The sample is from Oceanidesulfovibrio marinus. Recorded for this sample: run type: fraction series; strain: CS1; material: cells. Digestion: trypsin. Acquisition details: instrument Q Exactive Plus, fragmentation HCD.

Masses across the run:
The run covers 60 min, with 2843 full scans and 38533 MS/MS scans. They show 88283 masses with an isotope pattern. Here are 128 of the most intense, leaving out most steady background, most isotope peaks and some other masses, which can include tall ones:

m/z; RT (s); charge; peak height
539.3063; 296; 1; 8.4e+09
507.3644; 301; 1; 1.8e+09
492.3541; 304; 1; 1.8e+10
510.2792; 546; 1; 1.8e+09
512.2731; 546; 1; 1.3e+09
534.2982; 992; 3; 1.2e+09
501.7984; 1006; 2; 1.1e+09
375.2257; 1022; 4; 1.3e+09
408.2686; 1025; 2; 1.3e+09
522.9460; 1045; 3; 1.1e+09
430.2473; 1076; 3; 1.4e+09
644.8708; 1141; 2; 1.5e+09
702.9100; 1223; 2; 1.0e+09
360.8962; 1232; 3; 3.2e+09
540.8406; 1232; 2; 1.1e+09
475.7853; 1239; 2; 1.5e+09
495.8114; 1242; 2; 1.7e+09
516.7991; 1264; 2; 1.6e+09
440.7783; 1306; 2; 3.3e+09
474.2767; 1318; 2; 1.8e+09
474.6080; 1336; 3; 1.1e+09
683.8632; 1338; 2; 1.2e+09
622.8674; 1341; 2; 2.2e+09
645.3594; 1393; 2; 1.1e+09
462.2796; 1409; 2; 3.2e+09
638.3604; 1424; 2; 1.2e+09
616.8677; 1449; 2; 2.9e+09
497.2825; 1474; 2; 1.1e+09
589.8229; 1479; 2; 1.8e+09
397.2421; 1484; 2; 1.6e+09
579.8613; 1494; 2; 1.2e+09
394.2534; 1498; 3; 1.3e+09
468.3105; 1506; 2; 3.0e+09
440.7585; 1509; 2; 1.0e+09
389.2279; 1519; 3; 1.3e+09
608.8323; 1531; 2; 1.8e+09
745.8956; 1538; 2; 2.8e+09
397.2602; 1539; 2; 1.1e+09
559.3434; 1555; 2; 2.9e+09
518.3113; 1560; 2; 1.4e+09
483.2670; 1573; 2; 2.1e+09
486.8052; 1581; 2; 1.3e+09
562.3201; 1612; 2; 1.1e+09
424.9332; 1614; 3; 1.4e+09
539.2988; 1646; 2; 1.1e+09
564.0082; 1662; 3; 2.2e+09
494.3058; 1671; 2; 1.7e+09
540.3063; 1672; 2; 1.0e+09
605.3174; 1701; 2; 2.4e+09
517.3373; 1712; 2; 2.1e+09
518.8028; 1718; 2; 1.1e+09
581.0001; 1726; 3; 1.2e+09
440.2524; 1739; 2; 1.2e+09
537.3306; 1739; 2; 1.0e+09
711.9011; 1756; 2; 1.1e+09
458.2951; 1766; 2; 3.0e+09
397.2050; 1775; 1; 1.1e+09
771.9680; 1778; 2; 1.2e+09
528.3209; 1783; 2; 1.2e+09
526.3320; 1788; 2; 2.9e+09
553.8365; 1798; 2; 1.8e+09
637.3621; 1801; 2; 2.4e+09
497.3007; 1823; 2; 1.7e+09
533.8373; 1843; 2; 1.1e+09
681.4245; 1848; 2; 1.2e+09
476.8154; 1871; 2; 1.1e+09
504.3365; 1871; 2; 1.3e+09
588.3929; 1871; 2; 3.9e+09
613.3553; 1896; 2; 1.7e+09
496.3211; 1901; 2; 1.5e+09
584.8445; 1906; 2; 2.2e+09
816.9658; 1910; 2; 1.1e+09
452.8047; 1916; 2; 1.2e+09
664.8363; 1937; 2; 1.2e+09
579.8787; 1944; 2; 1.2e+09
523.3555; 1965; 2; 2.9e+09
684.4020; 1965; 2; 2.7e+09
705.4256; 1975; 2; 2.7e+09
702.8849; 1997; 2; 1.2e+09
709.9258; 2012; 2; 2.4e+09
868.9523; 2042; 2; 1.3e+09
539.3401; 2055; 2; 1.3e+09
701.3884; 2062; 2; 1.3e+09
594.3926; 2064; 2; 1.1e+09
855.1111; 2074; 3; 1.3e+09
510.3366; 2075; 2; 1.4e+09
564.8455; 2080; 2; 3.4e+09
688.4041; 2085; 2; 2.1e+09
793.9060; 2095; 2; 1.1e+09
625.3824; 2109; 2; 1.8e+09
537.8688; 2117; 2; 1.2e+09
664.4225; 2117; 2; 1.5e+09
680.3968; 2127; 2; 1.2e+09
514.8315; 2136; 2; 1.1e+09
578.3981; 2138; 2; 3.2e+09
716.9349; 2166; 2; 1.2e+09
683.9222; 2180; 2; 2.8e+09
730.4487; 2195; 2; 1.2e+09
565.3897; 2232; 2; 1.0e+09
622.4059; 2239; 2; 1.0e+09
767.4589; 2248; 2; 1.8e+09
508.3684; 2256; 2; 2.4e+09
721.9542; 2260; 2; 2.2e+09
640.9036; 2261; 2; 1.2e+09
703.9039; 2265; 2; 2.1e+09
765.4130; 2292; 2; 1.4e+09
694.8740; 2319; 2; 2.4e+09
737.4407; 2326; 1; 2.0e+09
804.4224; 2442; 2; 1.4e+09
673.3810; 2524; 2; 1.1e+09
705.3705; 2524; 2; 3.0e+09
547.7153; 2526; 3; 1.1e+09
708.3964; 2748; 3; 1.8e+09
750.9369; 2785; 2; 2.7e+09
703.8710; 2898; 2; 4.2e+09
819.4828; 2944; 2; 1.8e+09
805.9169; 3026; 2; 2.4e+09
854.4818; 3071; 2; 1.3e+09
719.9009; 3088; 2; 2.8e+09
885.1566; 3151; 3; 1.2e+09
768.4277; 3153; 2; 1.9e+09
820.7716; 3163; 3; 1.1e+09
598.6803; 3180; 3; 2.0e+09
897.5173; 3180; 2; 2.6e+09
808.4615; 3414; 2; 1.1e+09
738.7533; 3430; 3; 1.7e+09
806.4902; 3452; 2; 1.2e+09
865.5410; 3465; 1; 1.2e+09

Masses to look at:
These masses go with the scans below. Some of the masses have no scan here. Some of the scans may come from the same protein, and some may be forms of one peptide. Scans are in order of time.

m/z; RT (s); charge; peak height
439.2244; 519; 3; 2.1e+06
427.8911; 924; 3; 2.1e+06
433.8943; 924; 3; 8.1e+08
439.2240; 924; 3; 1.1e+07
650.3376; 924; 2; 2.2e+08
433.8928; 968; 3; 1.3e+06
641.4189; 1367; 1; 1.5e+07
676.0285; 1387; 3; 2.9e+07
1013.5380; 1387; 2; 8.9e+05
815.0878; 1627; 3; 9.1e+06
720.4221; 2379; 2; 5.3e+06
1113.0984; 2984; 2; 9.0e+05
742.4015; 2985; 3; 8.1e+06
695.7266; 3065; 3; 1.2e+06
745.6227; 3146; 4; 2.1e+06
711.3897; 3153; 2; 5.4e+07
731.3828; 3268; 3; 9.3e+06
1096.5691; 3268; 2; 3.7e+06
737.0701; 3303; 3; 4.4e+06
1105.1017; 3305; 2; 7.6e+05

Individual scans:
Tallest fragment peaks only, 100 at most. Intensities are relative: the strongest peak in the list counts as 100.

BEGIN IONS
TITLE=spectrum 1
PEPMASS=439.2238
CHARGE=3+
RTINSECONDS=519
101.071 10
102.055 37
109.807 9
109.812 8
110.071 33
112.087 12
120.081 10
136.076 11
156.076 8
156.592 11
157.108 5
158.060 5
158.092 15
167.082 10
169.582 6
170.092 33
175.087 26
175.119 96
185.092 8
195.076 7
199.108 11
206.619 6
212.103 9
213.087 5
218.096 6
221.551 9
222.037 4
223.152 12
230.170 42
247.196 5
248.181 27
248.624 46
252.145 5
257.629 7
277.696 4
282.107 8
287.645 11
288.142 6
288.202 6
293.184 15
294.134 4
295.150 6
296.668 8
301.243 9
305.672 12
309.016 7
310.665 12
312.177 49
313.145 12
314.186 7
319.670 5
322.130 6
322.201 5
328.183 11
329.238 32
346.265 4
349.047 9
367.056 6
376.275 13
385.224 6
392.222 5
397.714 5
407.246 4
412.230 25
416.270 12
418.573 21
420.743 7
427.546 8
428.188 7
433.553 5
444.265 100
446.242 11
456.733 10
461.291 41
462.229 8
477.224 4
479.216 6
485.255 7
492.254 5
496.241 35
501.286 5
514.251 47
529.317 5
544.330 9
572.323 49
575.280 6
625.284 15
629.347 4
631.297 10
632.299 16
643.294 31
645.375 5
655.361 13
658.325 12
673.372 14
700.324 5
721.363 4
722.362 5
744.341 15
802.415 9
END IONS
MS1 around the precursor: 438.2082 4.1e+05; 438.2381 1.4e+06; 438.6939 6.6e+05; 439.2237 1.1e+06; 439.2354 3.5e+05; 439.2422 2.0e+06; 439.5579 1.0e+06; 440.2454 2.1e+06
Fragment assignments: 101.071 -> Q immonium | 102.055 -> E immonium | 110.071 -> H immonium | 112.087 -> R-17 immonium | 156.592 -> y2^2 | 157.108 -> y1-18 | 158.092 -> y1-17 | 175.119 -> y1 | 230.170 -> whole tag | 257.629 -> y3^2 | 295.150 -> y2-17 | 301.243 -> a1 | 312.177 -> y2 | 313.145 -> y4-18^2 | 329.238 -> b1 | 416.270 -> a2 | 428.188 -> y6-17^2 | 433.553 -> precursor-17^3 | 444.265 -> b2 | 496.241 -> y3-18 | 514.251 -> y3 | 544.330 -> a3 | 572.323 -> b3 | 625.284 -> y4-18 | 643.294 -> y4 | 645.375 -> a4 | 655.361 -> b4-18 | 673.372 -> b4 | 744.341 -> y5 | 802.415 -> b5
Proposed sequence: (tmt)-VDQTEW(ox)HR - very likely
From: Single-stranded DNA-binding protein (DQK91_13305, A0A6P1ZJ08)

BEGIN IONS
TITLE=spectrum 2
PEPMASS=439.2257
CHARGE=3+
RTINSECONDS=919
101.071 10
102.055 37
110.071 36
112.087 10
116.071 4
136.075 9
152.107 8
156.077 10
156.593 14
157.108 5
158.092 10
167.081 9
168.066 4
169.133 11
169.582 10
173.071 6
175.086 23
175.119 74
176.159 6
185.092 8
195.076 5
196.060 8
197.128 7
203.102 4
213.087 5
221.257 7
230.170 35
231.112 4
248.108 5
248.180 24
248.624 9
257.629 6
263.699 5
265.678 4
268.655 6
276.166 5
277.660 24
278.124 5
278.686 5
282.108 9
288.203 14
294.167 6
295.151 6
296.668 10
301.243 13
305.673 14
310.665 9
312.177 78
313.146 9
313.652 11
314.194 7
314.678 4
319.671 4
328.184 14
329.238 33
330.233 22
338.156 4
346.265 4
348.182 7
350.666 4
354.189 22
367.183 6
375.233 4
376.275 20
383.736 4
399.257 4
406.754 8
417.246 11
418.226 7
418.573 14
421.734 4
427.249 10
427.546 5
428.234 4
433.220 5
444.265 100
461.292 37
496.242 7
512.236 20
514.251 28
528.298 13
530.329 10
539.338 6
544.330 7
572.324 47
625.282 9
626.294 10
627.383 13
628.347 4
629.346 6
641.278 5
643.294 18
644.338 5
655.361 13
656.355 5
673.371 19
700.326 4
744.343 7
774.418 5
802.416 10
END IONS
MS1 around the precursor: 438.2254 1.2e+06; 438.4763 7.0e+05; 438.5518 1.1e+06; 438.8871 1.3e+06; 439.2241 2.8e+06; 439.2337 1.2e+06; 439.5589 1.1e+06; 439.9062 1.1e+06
The same precursor as scan 1, but 7 min later. Shared peaks include that scan's b5, y1, y2, y2^2, y3, y3^2, y4 and y5.
Fragment assignments: 101.071 -> Q immonium | 102.055 -> E immonium | 110.071 -> H immonium | 112.087 -> R-17 immonium | 156.593 -> y2^2 | 157.108 -> y1-18 | 158.092 -> y1-17 | 175.119 -> y1 | 230.170 -> whole tag | 257.629 -> y3^2 | 294.167 -> y2-18 | 295.151 -> y2-17 | 301.243 -> a1 | 312.177 -> y2 | 313.146 -> y4-18^2 | 329.238 -> b1 | 433.220 -> precursor-18^3 | 444.265 -> b2 | 496.242 -> y3-18 | 514.251 -> y3 | 544.330 -> a3 | 572.324 -> b3 | 625.282 -> y4-18 | 643.294 -> y4 | 655.361 -> b4-18 | 673.371 -> b4 | 744.343 -> y5 | 774.418 -> a5 | 802.416 -> b5
Proposed sequence: (tmt)-VDQTEW(ox)HR - very likely
From: Single-stranded DNA-binding protein (DQK91_13305, A0A6P1ZJ08)

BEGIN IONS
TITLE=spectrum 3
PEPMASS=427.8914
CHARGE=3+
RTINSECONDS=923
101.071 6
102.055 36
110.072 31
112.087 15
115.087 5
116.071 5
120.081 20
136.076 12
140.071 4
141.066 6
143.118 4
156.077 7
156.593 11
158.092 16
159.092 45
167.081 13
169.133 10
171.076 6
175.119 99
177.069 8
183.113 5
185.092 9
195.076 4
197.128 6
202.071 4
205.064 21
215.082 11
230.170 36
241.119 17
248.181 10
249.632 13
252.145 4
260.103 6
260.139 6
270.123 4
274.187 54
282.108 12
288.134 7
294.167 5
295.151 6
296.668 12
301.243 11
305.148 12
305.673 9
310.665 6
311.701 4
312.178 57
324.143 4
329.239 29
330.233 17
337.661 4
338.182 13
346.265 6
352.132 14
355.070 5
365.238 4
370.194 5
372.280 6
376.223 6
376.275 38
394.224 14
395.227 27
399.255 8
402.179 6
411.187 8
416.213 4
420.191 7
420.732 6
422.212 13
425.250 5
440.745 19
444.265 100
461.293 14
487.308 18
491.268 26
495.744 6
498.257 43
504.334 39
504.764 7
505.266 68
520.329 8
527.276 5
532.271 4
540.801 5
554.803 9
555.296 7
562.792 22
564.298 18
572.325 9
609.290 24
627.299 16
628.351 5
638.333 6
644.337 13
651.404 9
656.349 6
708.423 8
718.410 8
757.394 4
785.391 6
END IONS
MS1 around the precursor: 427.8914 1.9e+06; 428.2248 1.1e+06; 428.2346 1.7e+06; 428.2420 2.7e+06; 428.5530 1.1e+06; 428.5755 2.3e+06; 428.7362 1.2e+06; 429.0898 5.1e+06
Compared with scan 1, this peptide measures about 34.00 Da lighter. Shared peaks include that scan's b1, b2, b3, y1, y2 and y2^2.
Fragment assignments: 101.071 -> Q immonium | 102.055 -> E immonium | 110.072 -> H immonium | 112.087 -> R-17 immonium | 156.593 -> y2^2 | 158.092 -> y1-17 | 159.092 -> W immonium | 175.119 -> y1 | 230.170 -> whole tag | 241.119 -> y3-17^2 | 249.632 -> y3^2 | 294.167 -> y2-18 | 295.151 -> y2-17 | 301.243 -> a1 | 305.148 -> y4-18^2 | 312.178 -> y2 | 329.239 -> b1 | 411.187 -> y6-17^2 | 422.212 -> precursor-17^3 | 444.265 -> b2 | 498.257 -> y3 | 555.296 -> b3-17 | 572.325 -> b3 | 609.290 -> y4-18 | 627.299 -> y4 | 638.333 -> b4-17
Proposed sequence: (tmt)-VDQT(-h2o)EWHR - likely; (tmt)-VDQTE(-h2o)WHR - long shot
The doubt is over which residue is modified.
From: Single-stranded DNA-binding protein (DQK91_13305, A0A6P1ZJ08)

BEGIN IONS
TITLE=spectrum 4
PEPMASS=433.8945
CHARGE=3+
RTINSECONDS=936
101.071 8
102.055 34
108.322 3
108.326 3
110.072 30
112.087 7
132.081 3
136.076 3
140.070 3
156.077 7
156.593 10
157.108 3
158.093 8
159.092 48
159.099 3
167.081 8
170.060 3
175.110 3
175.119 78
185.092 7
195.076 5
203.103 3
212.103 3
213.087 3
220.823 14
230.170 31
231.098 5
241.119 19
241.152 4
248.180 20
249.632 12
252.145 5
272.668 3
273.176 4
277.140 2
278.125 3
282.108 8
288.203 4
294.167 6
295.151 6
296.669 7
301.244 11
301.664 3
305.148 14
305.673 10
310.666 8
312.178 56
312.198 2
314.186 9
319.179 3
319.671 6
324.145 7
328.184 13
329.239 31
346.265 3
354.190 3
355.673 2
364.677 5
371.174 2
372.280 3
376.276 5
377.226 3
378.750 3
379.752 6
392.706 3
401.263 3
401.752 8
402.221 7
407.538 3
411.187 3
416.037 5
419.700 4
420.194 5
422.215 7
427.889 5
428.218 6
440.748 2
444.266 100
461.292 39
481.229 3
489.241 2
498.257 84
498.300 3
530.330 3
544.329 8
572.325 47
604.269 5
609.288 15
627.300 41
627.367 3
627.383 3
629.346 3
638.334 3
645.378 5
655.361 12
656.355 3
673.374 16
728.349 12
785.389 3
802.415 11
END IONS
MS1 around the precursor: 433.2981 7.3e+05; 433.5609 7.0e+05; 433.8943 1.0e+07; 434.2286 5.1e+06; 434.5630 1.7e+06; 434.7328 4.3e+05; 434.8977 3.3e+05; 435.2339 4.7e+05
Relative to scan 1, the neutral mass is about 15.99 Da lighter. Recurring here: scan 1's b1, b2, b3, b4, b5, y1, y2 and y2^2. Shifted by that mass, divided by the ion's charge: scan 1's y3 to 498.257, y3^2 to 249.632, y4 to 627.300, y5 to 728.349.
Fragment assignments: 101.071 -> Q immonium | 102.055 -> E immonium | 110.072 -> H immonium | 112.087 -> R-17 immonium | 156.593 -> y2^2 | 157.108 -> y1-18 | 158.093 -> y1-17 | 159.092 -> W immonium | 175.119 -> y1 | 203.103 -> int(TE-28) | 213.087 -> int(TE-18) | 230.170 -> whole tag | 231.098 -> int(TE) | 241.119 -> y3-17^2 | 249.632 -> y3^2 | 294.167 -> y2-18 | 295.151 -> y2-17 | 301.244 -> a1 | 305.148 -> y4-18^2 | 312.178 -> y2 | 324.145 -> int(WH) | 329.239 -> b1 | 355.673 -> y5-18^2 | 364.677 -> y5^2 | 419.700 -> y6-18^2 | 420.194 -> y6-17^2 | 427.889 -> precursor-18^3 | 428.218 -> precursor-17^3 | 444.266 -> b2 | 481.229 -> y3-17 | 498.257 -> y3 | 544.329 -> a3 | 572.325 -> b3 | 609.288 -> y4-18 | 627.300 -> y4 | 645.378 -> a4 | 655.361 -> b4-18 | 673.374 -> b4 | 728.349 -> y5 | 785.389 -> b5-17 | 802.415 -> b5
Proposed sequence: (tmt)-VDQTEWHR - near certain
From: Single-stranded DNA-binding protein (DQK91_13305, A0A6P1ZJ08)

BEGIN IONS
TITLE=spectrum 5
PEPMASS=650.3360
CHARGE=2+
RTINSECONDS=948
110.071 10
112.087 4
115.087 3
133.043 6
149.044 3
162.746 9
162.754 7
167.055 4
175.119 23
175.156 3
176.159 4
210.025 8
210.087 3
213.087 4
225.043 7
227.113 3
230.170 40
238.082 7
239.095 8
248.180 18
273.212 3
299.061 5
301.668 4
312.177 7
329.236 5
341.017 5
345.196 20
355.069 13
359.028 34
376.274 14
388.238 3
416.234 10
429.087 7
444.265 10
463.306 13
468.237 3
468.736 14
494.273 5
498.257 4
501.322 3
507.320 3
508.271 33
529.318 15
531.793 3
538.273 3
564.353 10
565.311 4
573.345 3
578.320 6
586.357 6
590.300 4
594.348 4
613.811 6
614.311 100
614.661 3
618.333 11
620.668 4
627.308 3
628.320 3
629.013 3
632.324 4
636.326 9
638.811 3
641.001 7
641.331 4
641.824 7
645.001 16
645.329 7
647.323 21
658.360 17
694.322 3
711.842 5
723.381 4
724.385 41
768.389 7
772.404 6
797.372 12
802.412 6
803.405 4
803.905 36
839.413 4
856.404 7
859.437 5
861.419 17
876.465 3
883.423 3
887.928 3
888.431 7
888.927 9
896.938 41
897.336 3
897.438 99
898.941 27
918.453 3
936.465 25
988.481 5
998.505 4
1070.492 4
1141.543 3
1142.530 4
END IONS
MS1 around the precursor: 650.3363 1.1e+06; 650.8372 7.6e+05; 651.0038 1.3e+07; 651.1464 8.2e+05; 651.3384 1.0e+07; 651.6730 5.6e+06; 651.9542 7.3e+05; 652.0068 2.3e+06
The same neutral mass as scan 4, at another charge and at about the same time. Recurring here: that scan's b1, b2, b5, y1, y2 and y3.
Fragment assignments: 110.071 -> H immonium | 112.087 -> R-17 immonium | 175.119 -> y1 | 230.170 -> whole tag | 312.177 -> y2 | 329.236 -> b1 | 444.265 -> b2 | 498.257 -> y3 | 641.331 -> precursor-18^2 | 641.824 -> precursor-17^2 | 802.412 -> b5 | 856.404 -> y6
Proposed sequence: (tmt)-VDQTEWHR - very likely
From: Single-stranded DNA-binding protein (DQK91_13305, A0A6P1ZJ08)

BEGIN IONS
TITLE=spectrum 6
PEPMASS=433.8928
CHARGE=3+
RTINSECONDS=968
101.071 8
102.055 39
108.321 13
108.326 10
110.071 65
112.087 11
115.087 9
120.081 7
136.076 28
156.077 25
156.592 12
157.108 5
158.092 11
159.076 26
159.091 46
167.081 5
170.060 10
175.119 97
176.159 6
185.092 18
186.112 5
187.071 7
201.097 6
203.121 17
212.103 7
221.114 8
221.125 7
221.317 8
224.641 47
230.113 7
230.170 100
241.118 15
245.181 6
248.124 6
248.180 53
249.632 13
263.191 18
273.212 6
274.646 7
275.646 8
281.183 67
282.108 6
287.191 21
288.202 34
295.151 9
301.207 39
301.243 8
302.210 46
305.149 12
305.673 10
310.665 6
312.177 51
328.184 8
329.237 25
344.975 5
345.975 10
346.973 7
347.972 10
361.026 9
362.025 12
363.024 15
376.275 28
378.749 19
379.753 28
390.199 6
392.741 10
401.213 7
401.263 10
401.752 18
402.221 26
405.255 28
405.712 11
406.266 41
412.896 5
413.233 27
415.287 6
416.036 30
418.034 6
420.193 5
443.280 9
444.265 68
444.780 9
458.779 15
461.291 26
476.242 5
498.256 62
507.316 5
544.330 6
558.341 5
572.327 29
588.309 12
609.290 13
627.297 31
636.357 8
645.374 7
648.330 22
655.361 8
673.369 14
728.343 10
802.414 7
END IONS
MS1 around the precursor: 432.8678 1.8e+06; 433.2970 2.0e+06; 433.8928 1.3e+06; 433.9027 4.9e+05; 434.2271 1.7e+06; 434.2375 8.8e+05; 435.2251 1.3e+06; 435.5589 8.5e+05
The same neutral mass as scan 5, at another charge and at about the same time. The peaks in common include scan 5's b1, b2, b5, y1, y2 and y3.
Fragment assignments: 101.071 -> Q immonium | 102.055 -> E immonium | 110.071 -> H immonium | 112.087 -> R-17 immonium | 156.592 -> y2^2 | 157.108 -> y1-18 | 158.092 -> y1-17 | 159.091 -> W immonium | 175.119 -> y1 | 230.170 -> whole tag | 241.118 -> y3-17^2 | 249.632 -> y3^2 | 295.151 -> y2-17 | 301.243 -> a1 | 305.149 -> y4-18^2 | 312.177 -> y2 | 329.237 -> b1 | 420.193 -> y6-17^2 | 444.265 -> b2 | 498.256 -> y3 | 544.330 -> a3 | 572.327 -> b3 | 609.290 -> y4-18 | 627.297 -> y4 | 645.374 -> a4 | 655.361 -> b4-18 | 673.369 -> b4 | 728.343 -> y5 | 802.414 -> b5
Proposed sequence: (tmt)-VDQTEWHR - near certain
From: Single-stranded DNA-binding protein (DQK91_13305, A0A6P1ZJ08)

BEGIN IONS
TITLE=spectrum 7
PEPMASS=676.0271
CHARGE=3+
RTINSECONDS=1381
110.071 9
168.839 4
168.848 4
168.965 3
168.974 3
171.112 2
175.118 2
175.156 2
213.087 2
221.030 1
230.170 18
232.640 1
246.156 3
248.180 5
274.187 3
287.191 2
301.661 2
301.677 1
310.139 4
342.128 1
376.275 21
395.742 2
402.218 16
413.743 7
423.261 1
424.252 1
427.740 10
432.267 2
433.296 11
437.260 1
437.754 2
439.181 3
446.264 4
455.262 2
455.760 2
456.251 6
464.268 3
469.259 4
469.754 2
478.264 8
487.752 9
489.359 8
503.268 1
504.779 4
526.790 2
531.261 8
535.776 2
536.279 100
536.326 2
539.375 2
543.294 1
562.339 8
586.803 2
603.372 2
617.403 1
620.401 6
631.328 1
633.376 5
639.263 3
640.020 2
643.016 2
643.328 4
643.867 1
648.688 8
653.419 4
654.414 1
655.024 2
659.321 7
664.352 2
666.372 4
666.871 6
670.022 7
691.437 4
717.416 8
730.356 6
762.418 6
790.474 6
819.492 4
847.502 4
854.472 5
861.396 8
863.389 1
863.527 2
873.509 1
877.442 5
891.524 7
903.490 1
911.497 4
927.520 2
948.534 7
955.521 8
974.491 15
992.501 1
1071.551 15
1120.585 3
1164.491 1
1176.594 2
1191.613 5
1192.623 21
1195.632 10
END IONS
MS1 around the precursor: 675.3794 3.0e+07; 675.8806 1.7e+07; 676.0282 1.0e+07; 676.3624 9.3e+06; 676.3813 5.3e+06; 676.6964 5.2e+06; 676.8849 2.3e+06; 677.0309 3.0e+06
Fragment assignments: 110.071 -> H immonium | 213.087 -> int(PD) | 230.170 -> whole tag | 310.139 -> int(PPD) | 342.128 -> int(PDE) | 376.275 -> y1 | 427.740 -> b5^2 | 433.296 -> y2 | 439.181 -> int(PPDE) | 469.259 -> b6-18^2 | 469.754 -> b6-17^2 | 478.264 -> b6^2 | 487.752 -> y7^2 | 526.790 -> b7^2 | 536.279 -> y8^2 | 539.375 -> b3-64 | 562.339 -> y3 | 586.803 -> y9^2 | 603.372 -> b3 | 633.376 -> y4 | 639.263 -> int(PPDEAE) | 653.419 -> b4-64 | 670.022 -> precursor-18^3 | 717.416 -> b4 | 762.418 -> y5 | 790.474 -> b5-64 | 854.472 -> b5 | 877.442 -> y6 | 891.524 -> b6-64 | 927.520 -> a6 | 955.521 -> b6 | 974.491 -> y7 | 1071.551 -> y8
Proposed sequence: (tmt)-M(ox)LLNHTPPDEAEGK(tmt) - near certain
From: Alkylhydroperoxidase family enzyme, contains CxxC motif (DQK91_15660, A0A6P1ZDI2)
Likely also present: (tmt)-GDEQAMIK(tmt), 2+, precursor 675.38. Ions: 402.218 -> b2 | 489.359 -> y2 | 531.261 -> b3 | 620.401 -> y3 | 659.321 -> b4 | 691.437 -> y4 | 730.356 -> b5 | 819.492 -> y5 | 861.396 -> b6 | 948.534 -> y6

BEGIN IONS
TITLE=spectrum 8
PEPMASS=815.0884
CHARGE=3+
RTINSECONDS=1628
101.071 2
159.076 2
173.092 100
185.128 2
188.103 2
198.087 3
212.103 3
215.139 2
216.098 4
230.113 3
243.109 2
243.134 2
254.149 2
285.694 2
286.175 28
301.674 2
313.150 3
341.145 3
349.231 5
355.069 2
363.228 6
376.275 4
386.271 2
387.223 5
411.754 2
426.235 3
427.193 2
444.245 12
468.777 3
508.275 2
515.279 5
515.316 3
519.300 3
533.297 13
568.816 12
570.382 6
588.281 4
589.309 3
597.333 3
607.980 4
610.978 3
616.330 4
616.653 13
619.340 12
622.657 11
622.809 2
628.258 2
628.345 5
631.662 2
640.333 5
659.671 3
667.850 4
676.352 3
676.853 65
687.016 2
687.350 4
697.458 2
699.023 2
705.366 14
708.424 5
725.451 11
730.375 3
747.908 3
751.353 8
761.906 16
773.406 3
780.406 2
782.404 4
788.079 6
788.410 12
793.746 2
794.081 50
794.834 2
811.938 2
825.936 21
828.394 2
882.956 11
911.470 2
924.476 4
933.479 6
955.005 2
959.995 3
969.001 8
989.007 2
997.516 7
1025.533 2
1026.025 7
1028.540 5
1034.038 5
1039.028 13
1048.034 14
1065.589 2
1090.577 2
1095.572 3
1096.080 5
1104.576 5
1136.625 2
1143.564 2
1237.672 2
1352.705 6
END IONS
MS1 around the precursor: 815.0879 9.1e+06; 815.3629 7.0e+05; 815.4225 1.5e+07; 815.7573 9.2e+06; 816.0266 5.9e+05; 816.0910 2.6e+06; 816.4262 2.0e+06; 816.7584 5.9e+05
Fragment assignments: 101.071 -> Q immonium | 173.092 -> y2-64 | 286.175 -> y3-64 | 363.228 -> b4^2 | 386.271 -> b1 | 387.223 -> y4-64 | 411.754 -> b5^2 | 444.245 -> y5-64 | 468.777 -> b6^2 | 515.279 -> y6-64 | 515.316 -> b2 | 533.297 -> b7^2 | 568.816 -> b8^2 | 616.330 -> y7-64 | 619.340 -> b9^2 | 667.850 -> b10-17^2 | 697.458 -> a4 | 708.424 -> b4-17 | 725.451 -> b4 | 730.375 -> y8-64 | 924.476 -> b15-17^2 | 959.995 -> b16-17^2 | 1028.540 -> y11-64 | 1039.028 -> b18-17^2 | 1065.589 -> b7 | 1095.572 -> b19-17^2 | 1096.080 -> b19-17^2 13C | 1136.625 -> b8 | 1237.672 -> b9
Proposed sequence: (tmt)-REPIPNEATNGLQNTAGTLAM(ox) - likely
From: Peptidyl-prolyl cis-trans isomerase (DQK91_15620, A0A6P1ZEP9), if the peptide is right

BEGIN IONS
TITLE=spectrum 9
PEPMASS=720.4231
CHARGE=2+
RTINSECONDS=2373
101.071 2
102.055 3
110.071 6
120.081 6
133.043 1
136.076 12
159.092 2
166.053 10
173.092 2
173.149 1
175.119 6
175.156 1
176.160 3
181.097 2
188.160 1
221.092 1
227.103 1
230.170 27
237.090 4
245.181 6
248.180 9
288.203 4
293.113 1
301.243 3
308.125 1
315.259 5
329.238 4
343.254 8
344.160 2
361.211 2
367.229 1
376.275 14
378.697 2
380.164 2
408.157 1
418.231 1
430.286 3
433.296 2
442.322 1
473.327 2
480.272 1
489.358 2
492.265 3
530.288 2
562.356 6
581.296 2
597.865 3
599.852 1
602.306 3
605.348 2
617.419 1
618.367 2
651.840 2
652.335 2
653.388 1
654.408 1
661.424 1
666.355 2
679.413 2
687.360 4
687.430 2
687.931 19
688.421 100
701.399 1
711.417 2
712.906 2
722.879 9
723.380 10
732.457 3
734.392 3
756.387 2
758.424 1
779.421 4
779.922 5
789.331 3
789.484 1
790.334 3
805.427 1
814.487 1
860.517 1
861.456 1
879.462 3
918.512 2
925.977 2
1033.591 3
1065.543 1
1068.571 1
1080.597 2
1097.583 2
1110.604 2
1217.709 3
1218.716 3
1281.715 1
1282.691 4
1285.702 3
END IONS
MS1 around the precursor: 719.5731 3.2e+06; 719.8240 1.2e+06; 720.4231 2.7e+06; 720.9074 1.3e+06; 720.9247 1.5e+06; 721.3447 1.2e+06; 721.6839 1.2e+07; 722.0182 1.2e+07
Fragment assignments: 159.092 -> W immonium | 230.170 -> whole tag | 315.259 -> a1 | 343.254 -> b1 | 376.275 -> y1 | 430.286 -> b2 | 562.356 -> y2 | 618.367 -> b4 | 688.421 -> precursor-64^2 | 701.399 -> b5-64 | 711.417 -> precursor-18^2 | 814.487 -> b6-64 | 1033.591 -> y7-64 | 1097.583 -> y7
Proposed sequence: (tmt)-ISSTM(ox)LWK(tmt) - toss-up
From: Alkylhydroperoxidase family enzyme, contains CxxC motif (DQK91_15660, A0A6P1ZDI2), if the peptide is right

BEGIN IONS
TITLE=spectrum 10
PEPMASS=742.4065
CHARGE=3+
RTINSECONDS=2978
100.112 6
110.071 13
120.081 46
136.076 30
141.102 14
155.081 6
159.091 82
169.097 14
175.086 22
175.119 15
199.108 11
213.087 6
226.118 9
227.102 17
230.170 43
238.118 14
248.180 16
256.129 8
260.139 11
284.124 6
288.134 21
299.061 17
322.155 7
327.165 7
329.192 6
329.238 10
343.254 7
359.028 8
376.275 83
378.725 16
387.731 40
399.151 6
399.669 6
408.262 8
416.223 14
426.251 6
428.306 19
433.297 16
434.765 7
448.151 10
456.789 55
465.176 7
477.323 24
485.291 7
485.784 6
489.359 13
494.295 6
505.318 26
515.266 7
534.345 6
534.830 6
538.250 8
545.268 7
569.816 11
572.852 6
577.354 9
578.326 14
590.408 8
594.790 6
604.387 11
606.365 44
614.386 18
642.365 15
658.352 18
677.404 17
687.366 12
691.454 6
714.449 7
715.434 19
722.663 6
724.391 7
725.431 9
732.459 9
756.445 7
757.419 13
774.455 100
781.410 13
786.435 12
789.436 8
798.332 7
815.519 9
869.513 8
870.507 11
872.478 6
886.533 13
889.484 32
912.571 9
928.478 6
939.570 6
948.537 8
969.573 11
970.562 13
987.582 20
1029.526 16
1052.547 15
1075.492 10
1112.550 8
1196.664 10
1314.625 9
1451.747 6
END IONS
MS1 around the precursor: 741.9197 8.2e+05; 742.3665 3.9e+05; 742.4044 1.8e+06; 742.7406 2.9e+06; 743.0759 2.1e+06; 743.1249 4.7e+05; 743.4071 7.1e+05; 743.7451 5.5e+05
Fragment assignments: 120.081 -> F immonium | 136.076 -> Y immonium | 175.119 -> y1 | 230.170 -> whole tag | 329.192 -> y3 | 343.254 -> b1 | 416.223 -> y4 | 545.268 -> y5 | 577.354 -> b3 | 658.352 -> y6 | 724.391 -> b4 | 757.419 -> y7 | 781.410 -> b5 | 870.507 -> y8 | 928.478 -> b6 | 1029.526 -> b7 | 1196.664 -> y12
Proposed sequence: (tmt)-LYAM(ox)GFTPGTALVIESPGR - very likely
From: Ferrous iron transporter FeoA-like domain-containing protein (DQK91_19650, A0A6P1ZBR8)
Likely also present: (tmt)-AM(ox)GPGETGELVFTTLTK(tmt), 3+, precursor 742.74. Ions: 376.275 -> y1 | 477.323 -> y2 | 590.408 -> y3 | 691.454 -> y4 | 939.570 -> y6 | 1075.492 -> b9

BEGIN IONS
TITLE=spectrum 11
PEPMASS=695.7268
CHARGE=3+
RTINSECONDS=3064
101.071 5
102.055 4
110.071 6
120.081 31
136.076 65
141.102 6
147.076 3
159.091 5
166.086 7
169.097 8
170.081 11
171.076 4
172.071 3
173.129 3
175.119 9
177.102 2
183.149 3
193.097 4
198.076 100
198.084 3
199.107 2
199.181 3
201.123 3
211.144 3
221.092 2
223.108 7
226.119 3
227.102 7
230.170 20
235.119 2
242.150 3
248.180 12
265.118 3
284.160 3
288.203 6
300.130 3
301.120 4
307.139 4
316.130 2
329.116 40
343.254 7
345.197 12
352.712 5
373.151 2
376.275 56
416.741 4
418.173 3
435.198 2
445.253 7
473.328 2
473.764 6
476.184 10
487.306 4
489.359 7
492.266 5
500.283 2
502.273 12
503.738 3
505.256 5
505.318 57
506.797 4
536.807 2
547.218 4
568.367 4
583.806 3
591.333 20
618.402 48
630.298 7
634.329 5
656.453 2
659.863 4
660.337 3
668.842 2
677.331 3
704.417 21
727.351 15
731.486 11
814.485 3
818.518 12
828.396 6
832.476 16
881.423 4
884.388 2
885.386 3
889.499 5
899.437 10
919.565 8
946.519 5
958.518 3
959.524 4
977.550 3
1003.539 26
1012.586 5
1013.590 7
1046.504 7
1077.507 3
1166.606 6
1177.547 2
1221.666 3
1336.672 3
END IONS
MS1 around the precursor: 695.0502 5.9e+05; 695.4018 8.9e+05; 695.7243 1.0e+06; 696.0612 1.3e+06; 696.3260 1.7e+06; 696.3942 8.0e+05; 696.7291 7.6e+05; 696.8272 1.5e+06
Fragment assignments: 101.071 -> Q immonium | 102.055 -> E immonium | 120.081 -> F immonium | 136.076 -> Y immonium | 172.071 -> int(GGG) | 173.129 -> int(SL-28) | 193.097 -> int(GY-28) | 201.123 -> int(SL) | 221.092 -> int(GY) | 230.170 -> whole tag | 242.150 -> int(IQ) | 265.118 -> int(YT) | 300.130 -> int(QGGG) | 345.197 -> b1 | 376.275 -> y1 | 487.306 -> y2-18 | 492.266 -> b2 | 505.318 -> y2 | 591.333 -> b3 | 618.402 -> y3 | 704.417 -> b4 | 731.486 -> y4 | 818.518 -> y5 | 832.476 -> b5 | 889.499 -> b6 | 919.565 -> y6 | 946.519 -> b7 | 1003.539 -> b8 | 1166.606 -> b9 | 1336.672 -> b11-18
Proposed sequence: (tmt)-N(deam)FVIQGGGYTSLLEK(tmt) - near certain
From: Peptidyl-prolyl cis-trans isomerase (DQK91_15620, A0A6P1ZEP9)

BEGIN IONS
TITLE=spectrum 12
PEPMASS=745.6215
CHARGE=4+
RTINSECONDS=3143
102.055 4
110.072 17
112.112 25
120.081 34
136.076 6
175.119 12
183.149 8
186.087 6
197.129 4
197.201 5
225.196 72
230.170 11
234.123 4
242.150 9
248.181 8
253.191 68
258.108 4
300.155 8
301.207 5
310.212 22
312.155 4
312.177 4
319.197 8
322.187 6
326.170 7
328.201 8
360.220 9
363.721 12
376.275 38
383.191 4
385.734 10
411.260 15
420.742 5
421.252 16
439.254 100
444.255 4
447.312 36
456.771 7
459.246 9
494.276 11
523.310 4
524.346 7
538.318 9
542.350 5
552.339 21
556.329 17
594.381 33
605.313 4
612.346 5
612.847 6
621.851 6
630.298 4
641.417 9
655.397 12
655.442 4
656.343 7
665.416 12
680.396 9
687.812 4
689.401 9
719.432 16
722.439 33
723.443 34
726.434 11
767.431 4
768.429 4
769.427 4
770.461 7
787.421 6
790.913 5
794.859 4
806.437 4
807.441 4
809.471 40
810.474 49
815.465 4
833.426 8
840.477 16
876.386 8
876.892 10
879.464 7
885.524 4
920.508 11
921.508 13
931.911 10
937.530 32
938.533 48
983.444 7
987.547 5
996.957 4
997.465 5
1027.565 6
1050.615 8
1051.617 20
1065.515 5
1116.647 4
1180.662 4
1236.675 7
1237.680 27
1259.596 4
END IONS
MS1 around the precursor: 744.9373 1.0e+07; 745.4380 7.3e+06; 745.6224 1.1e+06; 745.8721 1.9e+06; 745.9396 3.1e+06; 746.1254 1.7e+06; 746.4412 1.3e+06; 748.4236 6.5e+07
Fragment assignments: 110.072 -> H immonium | 120.081 -> F immonium | 136.076 -> Y immonium | 175.119 -> y1 | 230.170 -> whole tag | 301.207 -> b1 | 312.177 -> y2 | 459.246 -> y3 | 538.318 -> b4-18 | 556.329 -> b4 | 630.298 -> y10^2 | 655.397 -> b5 | 687.812 -> y11^2 | 726.434 -> b6 | 787.421 -> y6 | 794.859 -> y13^2 | 840.477 -> b7 | 876.386 -> y14^2 | 876.892 -> y14^2 13C | 931.911 -> y15-17^2 | 987.547 -> b8 | 996.957 -> y16^2 | 997.465 -> y16^2 13C | 1065.515 -> y8 | 1259.596 -> y10
Proposed sequence: (tmt)-APASVANFLQYVDDGHYDNTIFHR - near certain
From: Peptidyl-prolyl cis-trans isomerase (DQK91_15620, A0A6P1ZEP9)

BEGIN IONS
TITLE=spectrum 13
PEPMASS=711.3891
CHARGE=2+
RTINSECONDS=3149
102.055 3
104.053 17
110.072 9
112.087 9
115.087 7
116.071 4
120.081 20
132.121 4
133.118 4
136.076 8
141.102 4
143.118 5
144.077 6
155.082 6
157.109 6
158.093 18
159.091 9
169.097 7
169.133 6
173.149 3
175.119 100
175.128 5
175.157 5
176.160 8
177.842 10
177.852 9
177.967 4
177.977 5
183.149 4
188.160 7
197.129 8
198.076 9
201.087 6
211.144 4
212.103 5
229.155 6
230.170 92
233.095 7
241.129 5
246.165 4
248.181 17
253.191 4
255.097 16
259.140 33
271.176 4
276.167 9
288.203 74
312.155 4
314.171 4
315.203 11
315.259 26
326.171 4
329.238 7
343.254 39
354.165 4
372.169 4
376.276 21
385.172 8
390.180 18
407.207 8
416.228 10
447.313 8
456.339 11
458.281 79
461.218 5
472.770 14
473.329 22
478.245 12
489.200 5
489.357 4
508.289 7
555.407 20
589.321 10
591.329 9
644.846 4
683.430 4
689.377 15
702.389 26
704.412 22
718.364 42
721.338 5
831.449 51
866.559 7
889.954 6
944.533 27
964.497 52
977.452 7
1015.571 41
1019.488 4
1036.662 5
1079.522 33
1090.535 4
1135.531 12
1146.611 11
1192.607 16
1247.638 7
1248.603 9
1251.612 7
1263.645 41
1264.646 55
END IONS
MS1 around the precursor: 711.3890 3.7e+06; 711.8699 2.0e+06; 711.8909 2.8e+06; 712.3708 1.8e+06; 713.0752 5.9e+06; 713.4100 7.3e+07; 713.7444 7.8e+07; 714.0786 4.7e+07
Fragment assignments: 102.055 -> E immonium | 104.053 -> M immonium | 112.087 -> R-17 immonium | 157.109 -> y1-18 | 158.093 -> y1-17 | 175.119 -> y1 | 230.170 -> whole tag | 233.095 -> int(MT) | 259.140 -> y2-17 | 276.167 -> y2 | 315.259 -> a1 | 343.254 -> b1 | 390.180 -> y3-17 | 407.207 -> y3 | 458.281 -> b2 | 461.218 -> y4-17 | 478.245 -> y4 | 489.200 -> int(DMEL) | 589.321 -> b3 | 591.329 -> y5 | 702.389 -> precursor-18^2 | 704.412 -> y6 | 718.364 -> b4 | 831.449 -> b5 | 944.533 -> b6 | 964.497 -> y8 | 1015.571 -> b7 | 1079.522 -> y9 | 1146.611 -> b8
Proposed sequence: (tmt)-LDMELLAMTR - near certain
From: Alkylhydroperoxidase family enzyme, contains CxxC motif (DQK91_15660, A0A6P1ZDI2)

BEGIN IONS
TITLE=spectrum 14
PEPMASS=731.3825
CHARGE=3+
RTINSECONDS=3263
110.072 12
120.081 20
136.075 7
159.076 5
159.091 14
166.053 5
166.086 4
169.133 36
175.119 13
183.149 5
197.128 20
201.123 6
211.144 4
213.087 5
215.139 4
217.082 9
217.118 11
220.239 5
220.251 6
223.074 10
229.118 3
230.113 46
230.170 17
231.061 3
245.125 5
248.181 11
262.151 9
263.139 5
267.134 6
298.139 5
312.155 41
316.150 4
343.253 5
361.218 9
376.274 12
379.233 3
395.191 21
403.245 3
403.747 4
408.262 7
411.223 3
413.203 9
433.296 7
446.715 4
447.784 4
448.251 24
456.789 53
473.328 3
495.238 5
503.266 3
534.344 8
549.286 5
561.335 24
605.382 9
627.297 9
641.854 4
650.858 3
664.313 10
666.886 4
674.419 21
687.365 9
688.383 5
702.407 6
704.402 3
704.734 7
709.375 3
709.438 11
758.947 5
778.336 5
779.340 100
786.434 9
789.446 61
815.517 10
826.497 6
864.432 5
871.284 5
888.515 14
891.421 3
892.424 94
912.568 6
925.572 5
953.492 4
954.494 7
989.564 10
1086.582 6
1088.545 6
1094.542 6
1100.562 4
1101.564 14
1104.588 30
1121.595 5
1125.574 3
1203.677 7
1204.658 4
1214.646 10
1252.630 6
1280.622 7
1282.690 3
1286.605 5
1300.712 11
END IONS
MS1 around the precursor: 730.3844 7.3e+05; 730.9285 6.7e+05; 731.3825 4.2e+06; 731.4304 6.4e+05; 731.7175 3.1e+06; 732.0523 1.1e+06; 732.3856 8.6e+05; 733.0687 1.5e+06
Fragment assignments: 120.081 -> F immonium | 169.133 -> int(PV-28) | 175.119 -> y1 | 183.149 -> int(LP-28) | 197.128 -> int(PV) | 201.123 -> int(TV) | 211.144 -> int(LP) | 217.082 -> int(DT) | 229.118 -> int(DL) | 230.170 -> whole tag | 231.061 -> int(DD) | 245.125 -> y2-17 | 262.151 -> y2 | 298.139 -> int(VDT-18) | 312.155 -> int(PVD) | 316.150 -> int(VDT) | 361.218 -> y3 | 413.203 -> int(PVDT) | 448.251 -> y4 | 549.286 -> b3 | 561.335 -> y5 | 627.297 -> int(PVDTVD) | 641.854 -> y12-18^2 | 650.858 -> y12^2 | 664.313 -> b4 | 674.419 -> y6 | 779.340 -> b5 | 789.446 -> y7 | 864.432 -> a6 | 888.515 -> y8 | 892.424 -> b6 | 989.564 -> y9 | 1086.582 -> y10-18 | 1088.545 -> b8 | 1104.588 -> y10 | 1282.690 -> y12-18 | 1286.605 -> b10-18 | 1300.712 -> y12
Proposed sequence: (tmt)-DGFDDLPVDTVDIISVSR - near certain
From: Peptidyl-prolyl cis-trans isomerase (DQK91_15620, A0A6P1ZEP9)

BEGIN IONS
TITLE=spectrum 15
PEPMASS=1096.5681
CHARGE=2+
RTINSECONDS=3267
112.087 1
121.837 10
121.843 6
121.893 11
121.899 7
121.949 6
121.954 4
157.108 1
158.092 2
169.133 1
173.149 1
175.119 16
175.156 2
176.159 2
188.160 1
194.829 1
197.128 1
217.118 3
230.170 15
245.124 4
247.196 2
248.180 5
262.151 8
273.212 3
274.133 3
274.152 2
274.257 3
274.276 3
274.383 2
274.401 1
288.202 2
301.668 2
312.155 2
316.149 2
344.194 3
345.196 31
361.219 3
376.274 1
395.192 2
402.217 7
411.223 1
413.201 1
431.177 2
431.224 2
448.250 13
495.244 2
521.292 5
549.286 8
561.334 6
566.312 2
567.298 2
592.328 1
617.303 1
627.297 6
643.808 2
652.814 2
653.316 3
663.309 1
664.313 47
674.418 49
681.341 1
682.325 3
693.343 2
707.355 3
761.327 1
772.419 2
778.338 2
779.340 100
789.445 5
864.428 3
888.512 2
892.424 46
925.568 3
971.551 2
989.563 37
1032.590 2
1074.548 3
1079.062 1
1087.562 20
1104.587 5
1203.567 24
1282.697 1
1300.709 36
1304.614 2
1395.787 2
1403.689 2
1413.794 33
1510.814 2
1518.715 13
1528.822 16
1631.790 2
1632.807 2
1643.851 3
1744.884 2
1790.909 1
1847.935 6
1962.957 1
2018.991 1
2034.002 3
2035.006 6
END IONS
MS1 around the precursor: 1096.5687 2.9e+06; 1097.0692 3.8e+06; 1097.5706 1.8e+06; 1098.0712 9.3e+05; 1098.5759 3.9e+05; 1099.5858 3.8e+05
The same neutral mass as scan 14, in a different charge state and at about the same time. Recurring here: that scan's y4, y5, y6, y7, y8, y9, y10 and y12.
Fragment assignments: 112.087 -> R-17 immonium | 157.108 -> y1-18 | 158.092 -> y1-17 | 169.133 -> int(PV-28) | 175.119 -> y1 | 197.128 -> int(PV) | 230.170 -> whole tag | 245.124 -> y2-17 | 262.151 -> y2 | 312.155 -> int(PVD) | 316.149 -> int(VDT) | 344.194 -> y3-17 | 345.196 -> b1 | 361.219 -> y3 | 402.217 -> b2 | 413.201 -> int(PVDT) | 431.177 -> int(DTVD) | 431.224 -> y4-17 | 448.250 -> y4 | 521.292 -> a3 | 549.286 -> b3 | 561.334 -> y5 | 627.297 -> int(PVDTVD) | 664.313 -> b4 | 674.418 -> y6 | 761.327 -> b5-18 | 772.419 -> y7-17 | 779.340 -> b5 | 789.445 -> y7 | 864.428 -> a6 | 888.512 -> y8 | 892.424 -> b6 | 971.551 -> y9-18 | 989.563 -> y9 | 1087.562 -> precursor-18^2 | 1104.587 -> y10 | 1203.567 -> b9 | 1282.697 -> y12-18 | 1300.709 -> y12 | 1304.614 -> b10 | 1395.787 -> y13-18 | 1403.689 -> b11 | 1413.794 -> y13 | 1510.814 -> y14-18 | 1518.715 -> b12 | 1528.822 -> y14 | 1631.790 -> b13 | 1632.807 -> b13 13C | 1643.851 -> y15 | 1744.884 -> b14 | 1790.909 -> y16 | 1847.935 -> y17
Proposed sequence: (tmt)-DGFDDLPVDTVDIISVSR - near certain
From: Peptidyl-prolyl cis-trans isomerase (DQK91_15620, A0A6P1ZEP9)

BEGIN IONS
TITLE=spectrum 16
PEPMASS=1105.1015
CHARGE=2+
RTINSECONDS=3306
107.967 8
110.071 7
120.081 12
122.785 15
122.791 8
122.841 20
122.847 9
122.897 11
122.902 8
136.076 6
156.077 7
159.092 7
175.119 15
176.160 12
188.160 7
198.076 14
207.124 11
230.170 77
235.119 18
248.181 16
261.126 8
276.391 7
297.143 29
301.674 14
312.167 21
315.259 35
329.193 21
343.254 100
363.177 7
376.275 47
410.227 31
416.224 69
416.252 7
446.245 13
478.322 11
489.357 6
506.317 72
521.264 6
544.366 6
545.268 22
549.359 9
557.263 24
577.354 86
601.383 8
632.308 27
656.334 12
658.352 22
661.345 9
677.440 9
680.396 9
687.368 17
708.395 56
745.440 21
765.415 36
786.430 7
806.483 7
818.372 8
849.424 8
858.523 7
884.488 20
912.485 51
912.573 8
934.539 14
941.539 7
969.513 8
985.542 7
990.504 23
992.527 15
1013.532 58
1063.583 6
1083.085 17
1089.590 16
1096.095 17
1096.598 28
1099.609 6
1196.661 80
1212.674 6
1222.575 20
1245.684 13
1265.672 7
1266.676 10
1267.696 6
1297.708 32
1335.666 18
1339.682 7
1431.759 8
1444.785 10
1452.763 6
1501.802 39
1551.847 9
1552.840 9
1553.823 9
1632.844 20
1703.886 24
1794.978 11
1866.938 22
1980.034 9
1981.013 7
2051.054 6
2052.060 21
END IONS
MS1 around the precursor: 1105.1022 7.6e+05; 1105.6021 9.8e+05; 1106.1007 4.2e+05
Relative to scan 10, the neutral mass is about 16.01 Da lighter. Recurring here: that scan's b1, b3, y1, y3, y4, y5, y6 and y12. Moved by the same mass: that scan's b4 to 708.395, b5 to 765.415, b6 to 912.485, b7 to 1013.532.
Fragment assignments: 120.081 -> F immonium | 136.076 -> Y immonium | 175.119 -> y1 | 230.170 -> whole tag | 312.167 -> y3-17 | 315.259 -> a1 | 329.193 -> y3 | 343.254 -> b1 | 416.224 -> y4 | 478.322 -> a2 | 506.317 -> b2 | 545.268 -> y5 | 549.359 -> a3 | 577.354 -> b3 | 658.352 -> y6 | 680.396 -> a4 | 708.395 -> b4 | 765.415 -> b5 | 884.488 -> a6 | 912.485 -> b6 | 941.539 -> y9 | 985.542 -> a7 | 1013.532 -> b7 | 1096.095 -> precursor-18^2 | 1096.598 -> precursor-18^2 13C | 1099.609 -> y11 | 1196.661 -> y12 | 1297.708 -> y13 | 1339.682 -> b11 | 1444.785 -> y14 | 1452.763 -> b12 | 1501.802 -> y15 | 1551.847 -> b13 | 1552.840 -> b13 13C | 1632.844 -> y16 | 1703.886 -> y17 | 1866.938 -> y18
Proposed sequence: (tmt)-LYAMGFTPGTALVIESPGR - near certain
From: Ferrous iron transporter FeoA-like domain-containing protein (DQK91_19650, A0A6P1ZBR8)

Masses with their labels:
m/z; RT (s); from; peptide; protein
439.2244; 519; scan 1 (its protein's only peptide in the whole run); (tmt)-VDQTEW(ox)HR; Single-stranded DNA-binding protein (A0A6P1ZJ08) (rests on one peptide)
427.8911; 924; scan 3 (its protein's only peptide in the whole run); (tmt)-VDQT(-h2o)EWHR (site uncertain); Single-stranded DNA-binding protein (A0A6P1ZJ08) (rests on one peptide)
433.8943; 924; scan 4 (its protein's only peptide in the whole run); (tmt)-VDQTEWHR; Single-stranded DNA-binding protein (A0A6P1ZJ08) (rests on one peptide)
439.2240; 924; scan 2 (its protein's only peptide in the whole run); (tmt)-VDQTEW(ox)HR; Single-stranded DNA-binding protein (A0A6P1ZJ08) (rests on one peptide)
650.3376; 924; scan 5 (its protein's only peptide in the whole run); (tmt)-VDQTEWHR; Single-stranded DNA-binding protein (A0A6P1ZJ08) (rests on one peptide)
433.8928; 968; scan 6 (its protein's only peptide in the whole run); (tmt)-VDQTEWHR; Single-stranded DNA-binding protein (A0A6P1ZJ08) (rests on one peptide)
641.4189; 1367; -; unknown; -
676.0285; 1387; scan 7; (tmt)-M(ox)LLNHTPPDEAEGK(tmt); Alkylhydroperoxidase family enzyme, contains CxxC motif (A0A6P1ZDI2)
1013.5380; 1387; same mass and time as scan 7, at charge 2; (tmt)-M(ox)LLNHTPPDEAEGK(tmt); Alkylhydroperoxidase family enzyme, contains CxxC motif (A0A6P1ZDI2)
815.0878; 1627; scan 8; (tmt)-REPIPNEATNGLQNTAGTLAM(ox) (uncertain); Peptidyl-prolyl cis-trans isomerase (A0A6P1ZEP9), if the peptide is right
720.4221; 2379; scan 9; (tmt)-ISSTM(ox)LWK(tmt) (uncertain); Alkylhydroperoxidase family enzyme, contains CxxC motif (A0A6P1ZDI2), if the peptide is right
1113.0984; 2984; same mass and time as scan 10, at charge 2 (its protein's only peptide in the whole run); (tmt)-LYAM(ox)GFTPGTALVIESPGR; Ferrous iron transporter FeoA-like domain-containing protein (A0A6P1ZBR8) (rests on one peptide)
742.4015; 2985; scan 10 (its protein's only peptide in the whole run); (tmt)-LYAM(ox)GFTPGTALVIESPGR; Ferrous iron transporter FeoA-like domain-containing protein (A0A6P1ZBR8) (rests on one peptide)
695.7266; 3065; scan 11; (tmt)-N(deam)FVIQGGGYTSLLEK(tmt); Peptidyl-prolyl cis-trans isomerase (A0A6P1ZEP9)
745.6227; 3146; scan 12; (tmt)-APASVANFLQYVDDGHYDNTIFHR; Peptidyl-prolyl cis-trans isomerase (A0A6P1ZEP9)
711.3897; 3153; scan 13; (tmt)-LDMELLAMTR; Alkylhydroperoxidase family enzyme, contains CxxC motif (A0A6P1ZDI2)
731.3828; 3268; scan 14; (tmt)-DGFDDLPVDTVDIISVSR; Peptidyl-prolyl cis-trans isomerase (A0A6P1ZEP9)
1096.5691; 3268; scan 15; (tmt)-DGFDDLPVDTVDIISVSR; Peptidyl-prolyl cis-trans isomerase (A0A6P1ZEP9)
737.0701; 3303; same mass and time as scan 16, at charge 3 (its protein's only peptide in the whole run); (tmt)-LYAMGFTPGTALVIESPGR; Ferrous iron transporter FeoA-like domain-containing protein (A0A6P1ZBR8) (rests on one peptide)
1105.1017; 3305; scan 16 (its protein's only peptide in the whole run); (tmt)-LYAMGFTPGTALVIESPGR; Ferrous iron transporter FeoA-like domain-containing protein (A0A6P1ZBR8) (rests on one peptide)

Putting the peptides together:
- Scans 7 and 13: 2 peptides of Alkylhydroperoxidase family enzyme, contains CxxC motif (DQK91_15660, A0A6P1ZDI2). These scans cover residues 1-14 and 58-67 of its 176 residues. Scan 9 may belong here too.
- Scans 11, 12, 14 and 15: 3 peptides of Peptidyl-prolyl cis-trans isomerase (DQK91_15620, A0A6P1ZEP9). These scans cover residues 24-47, 51-65 and 149-166 of its 168 residues. Scan 8 may belong here too.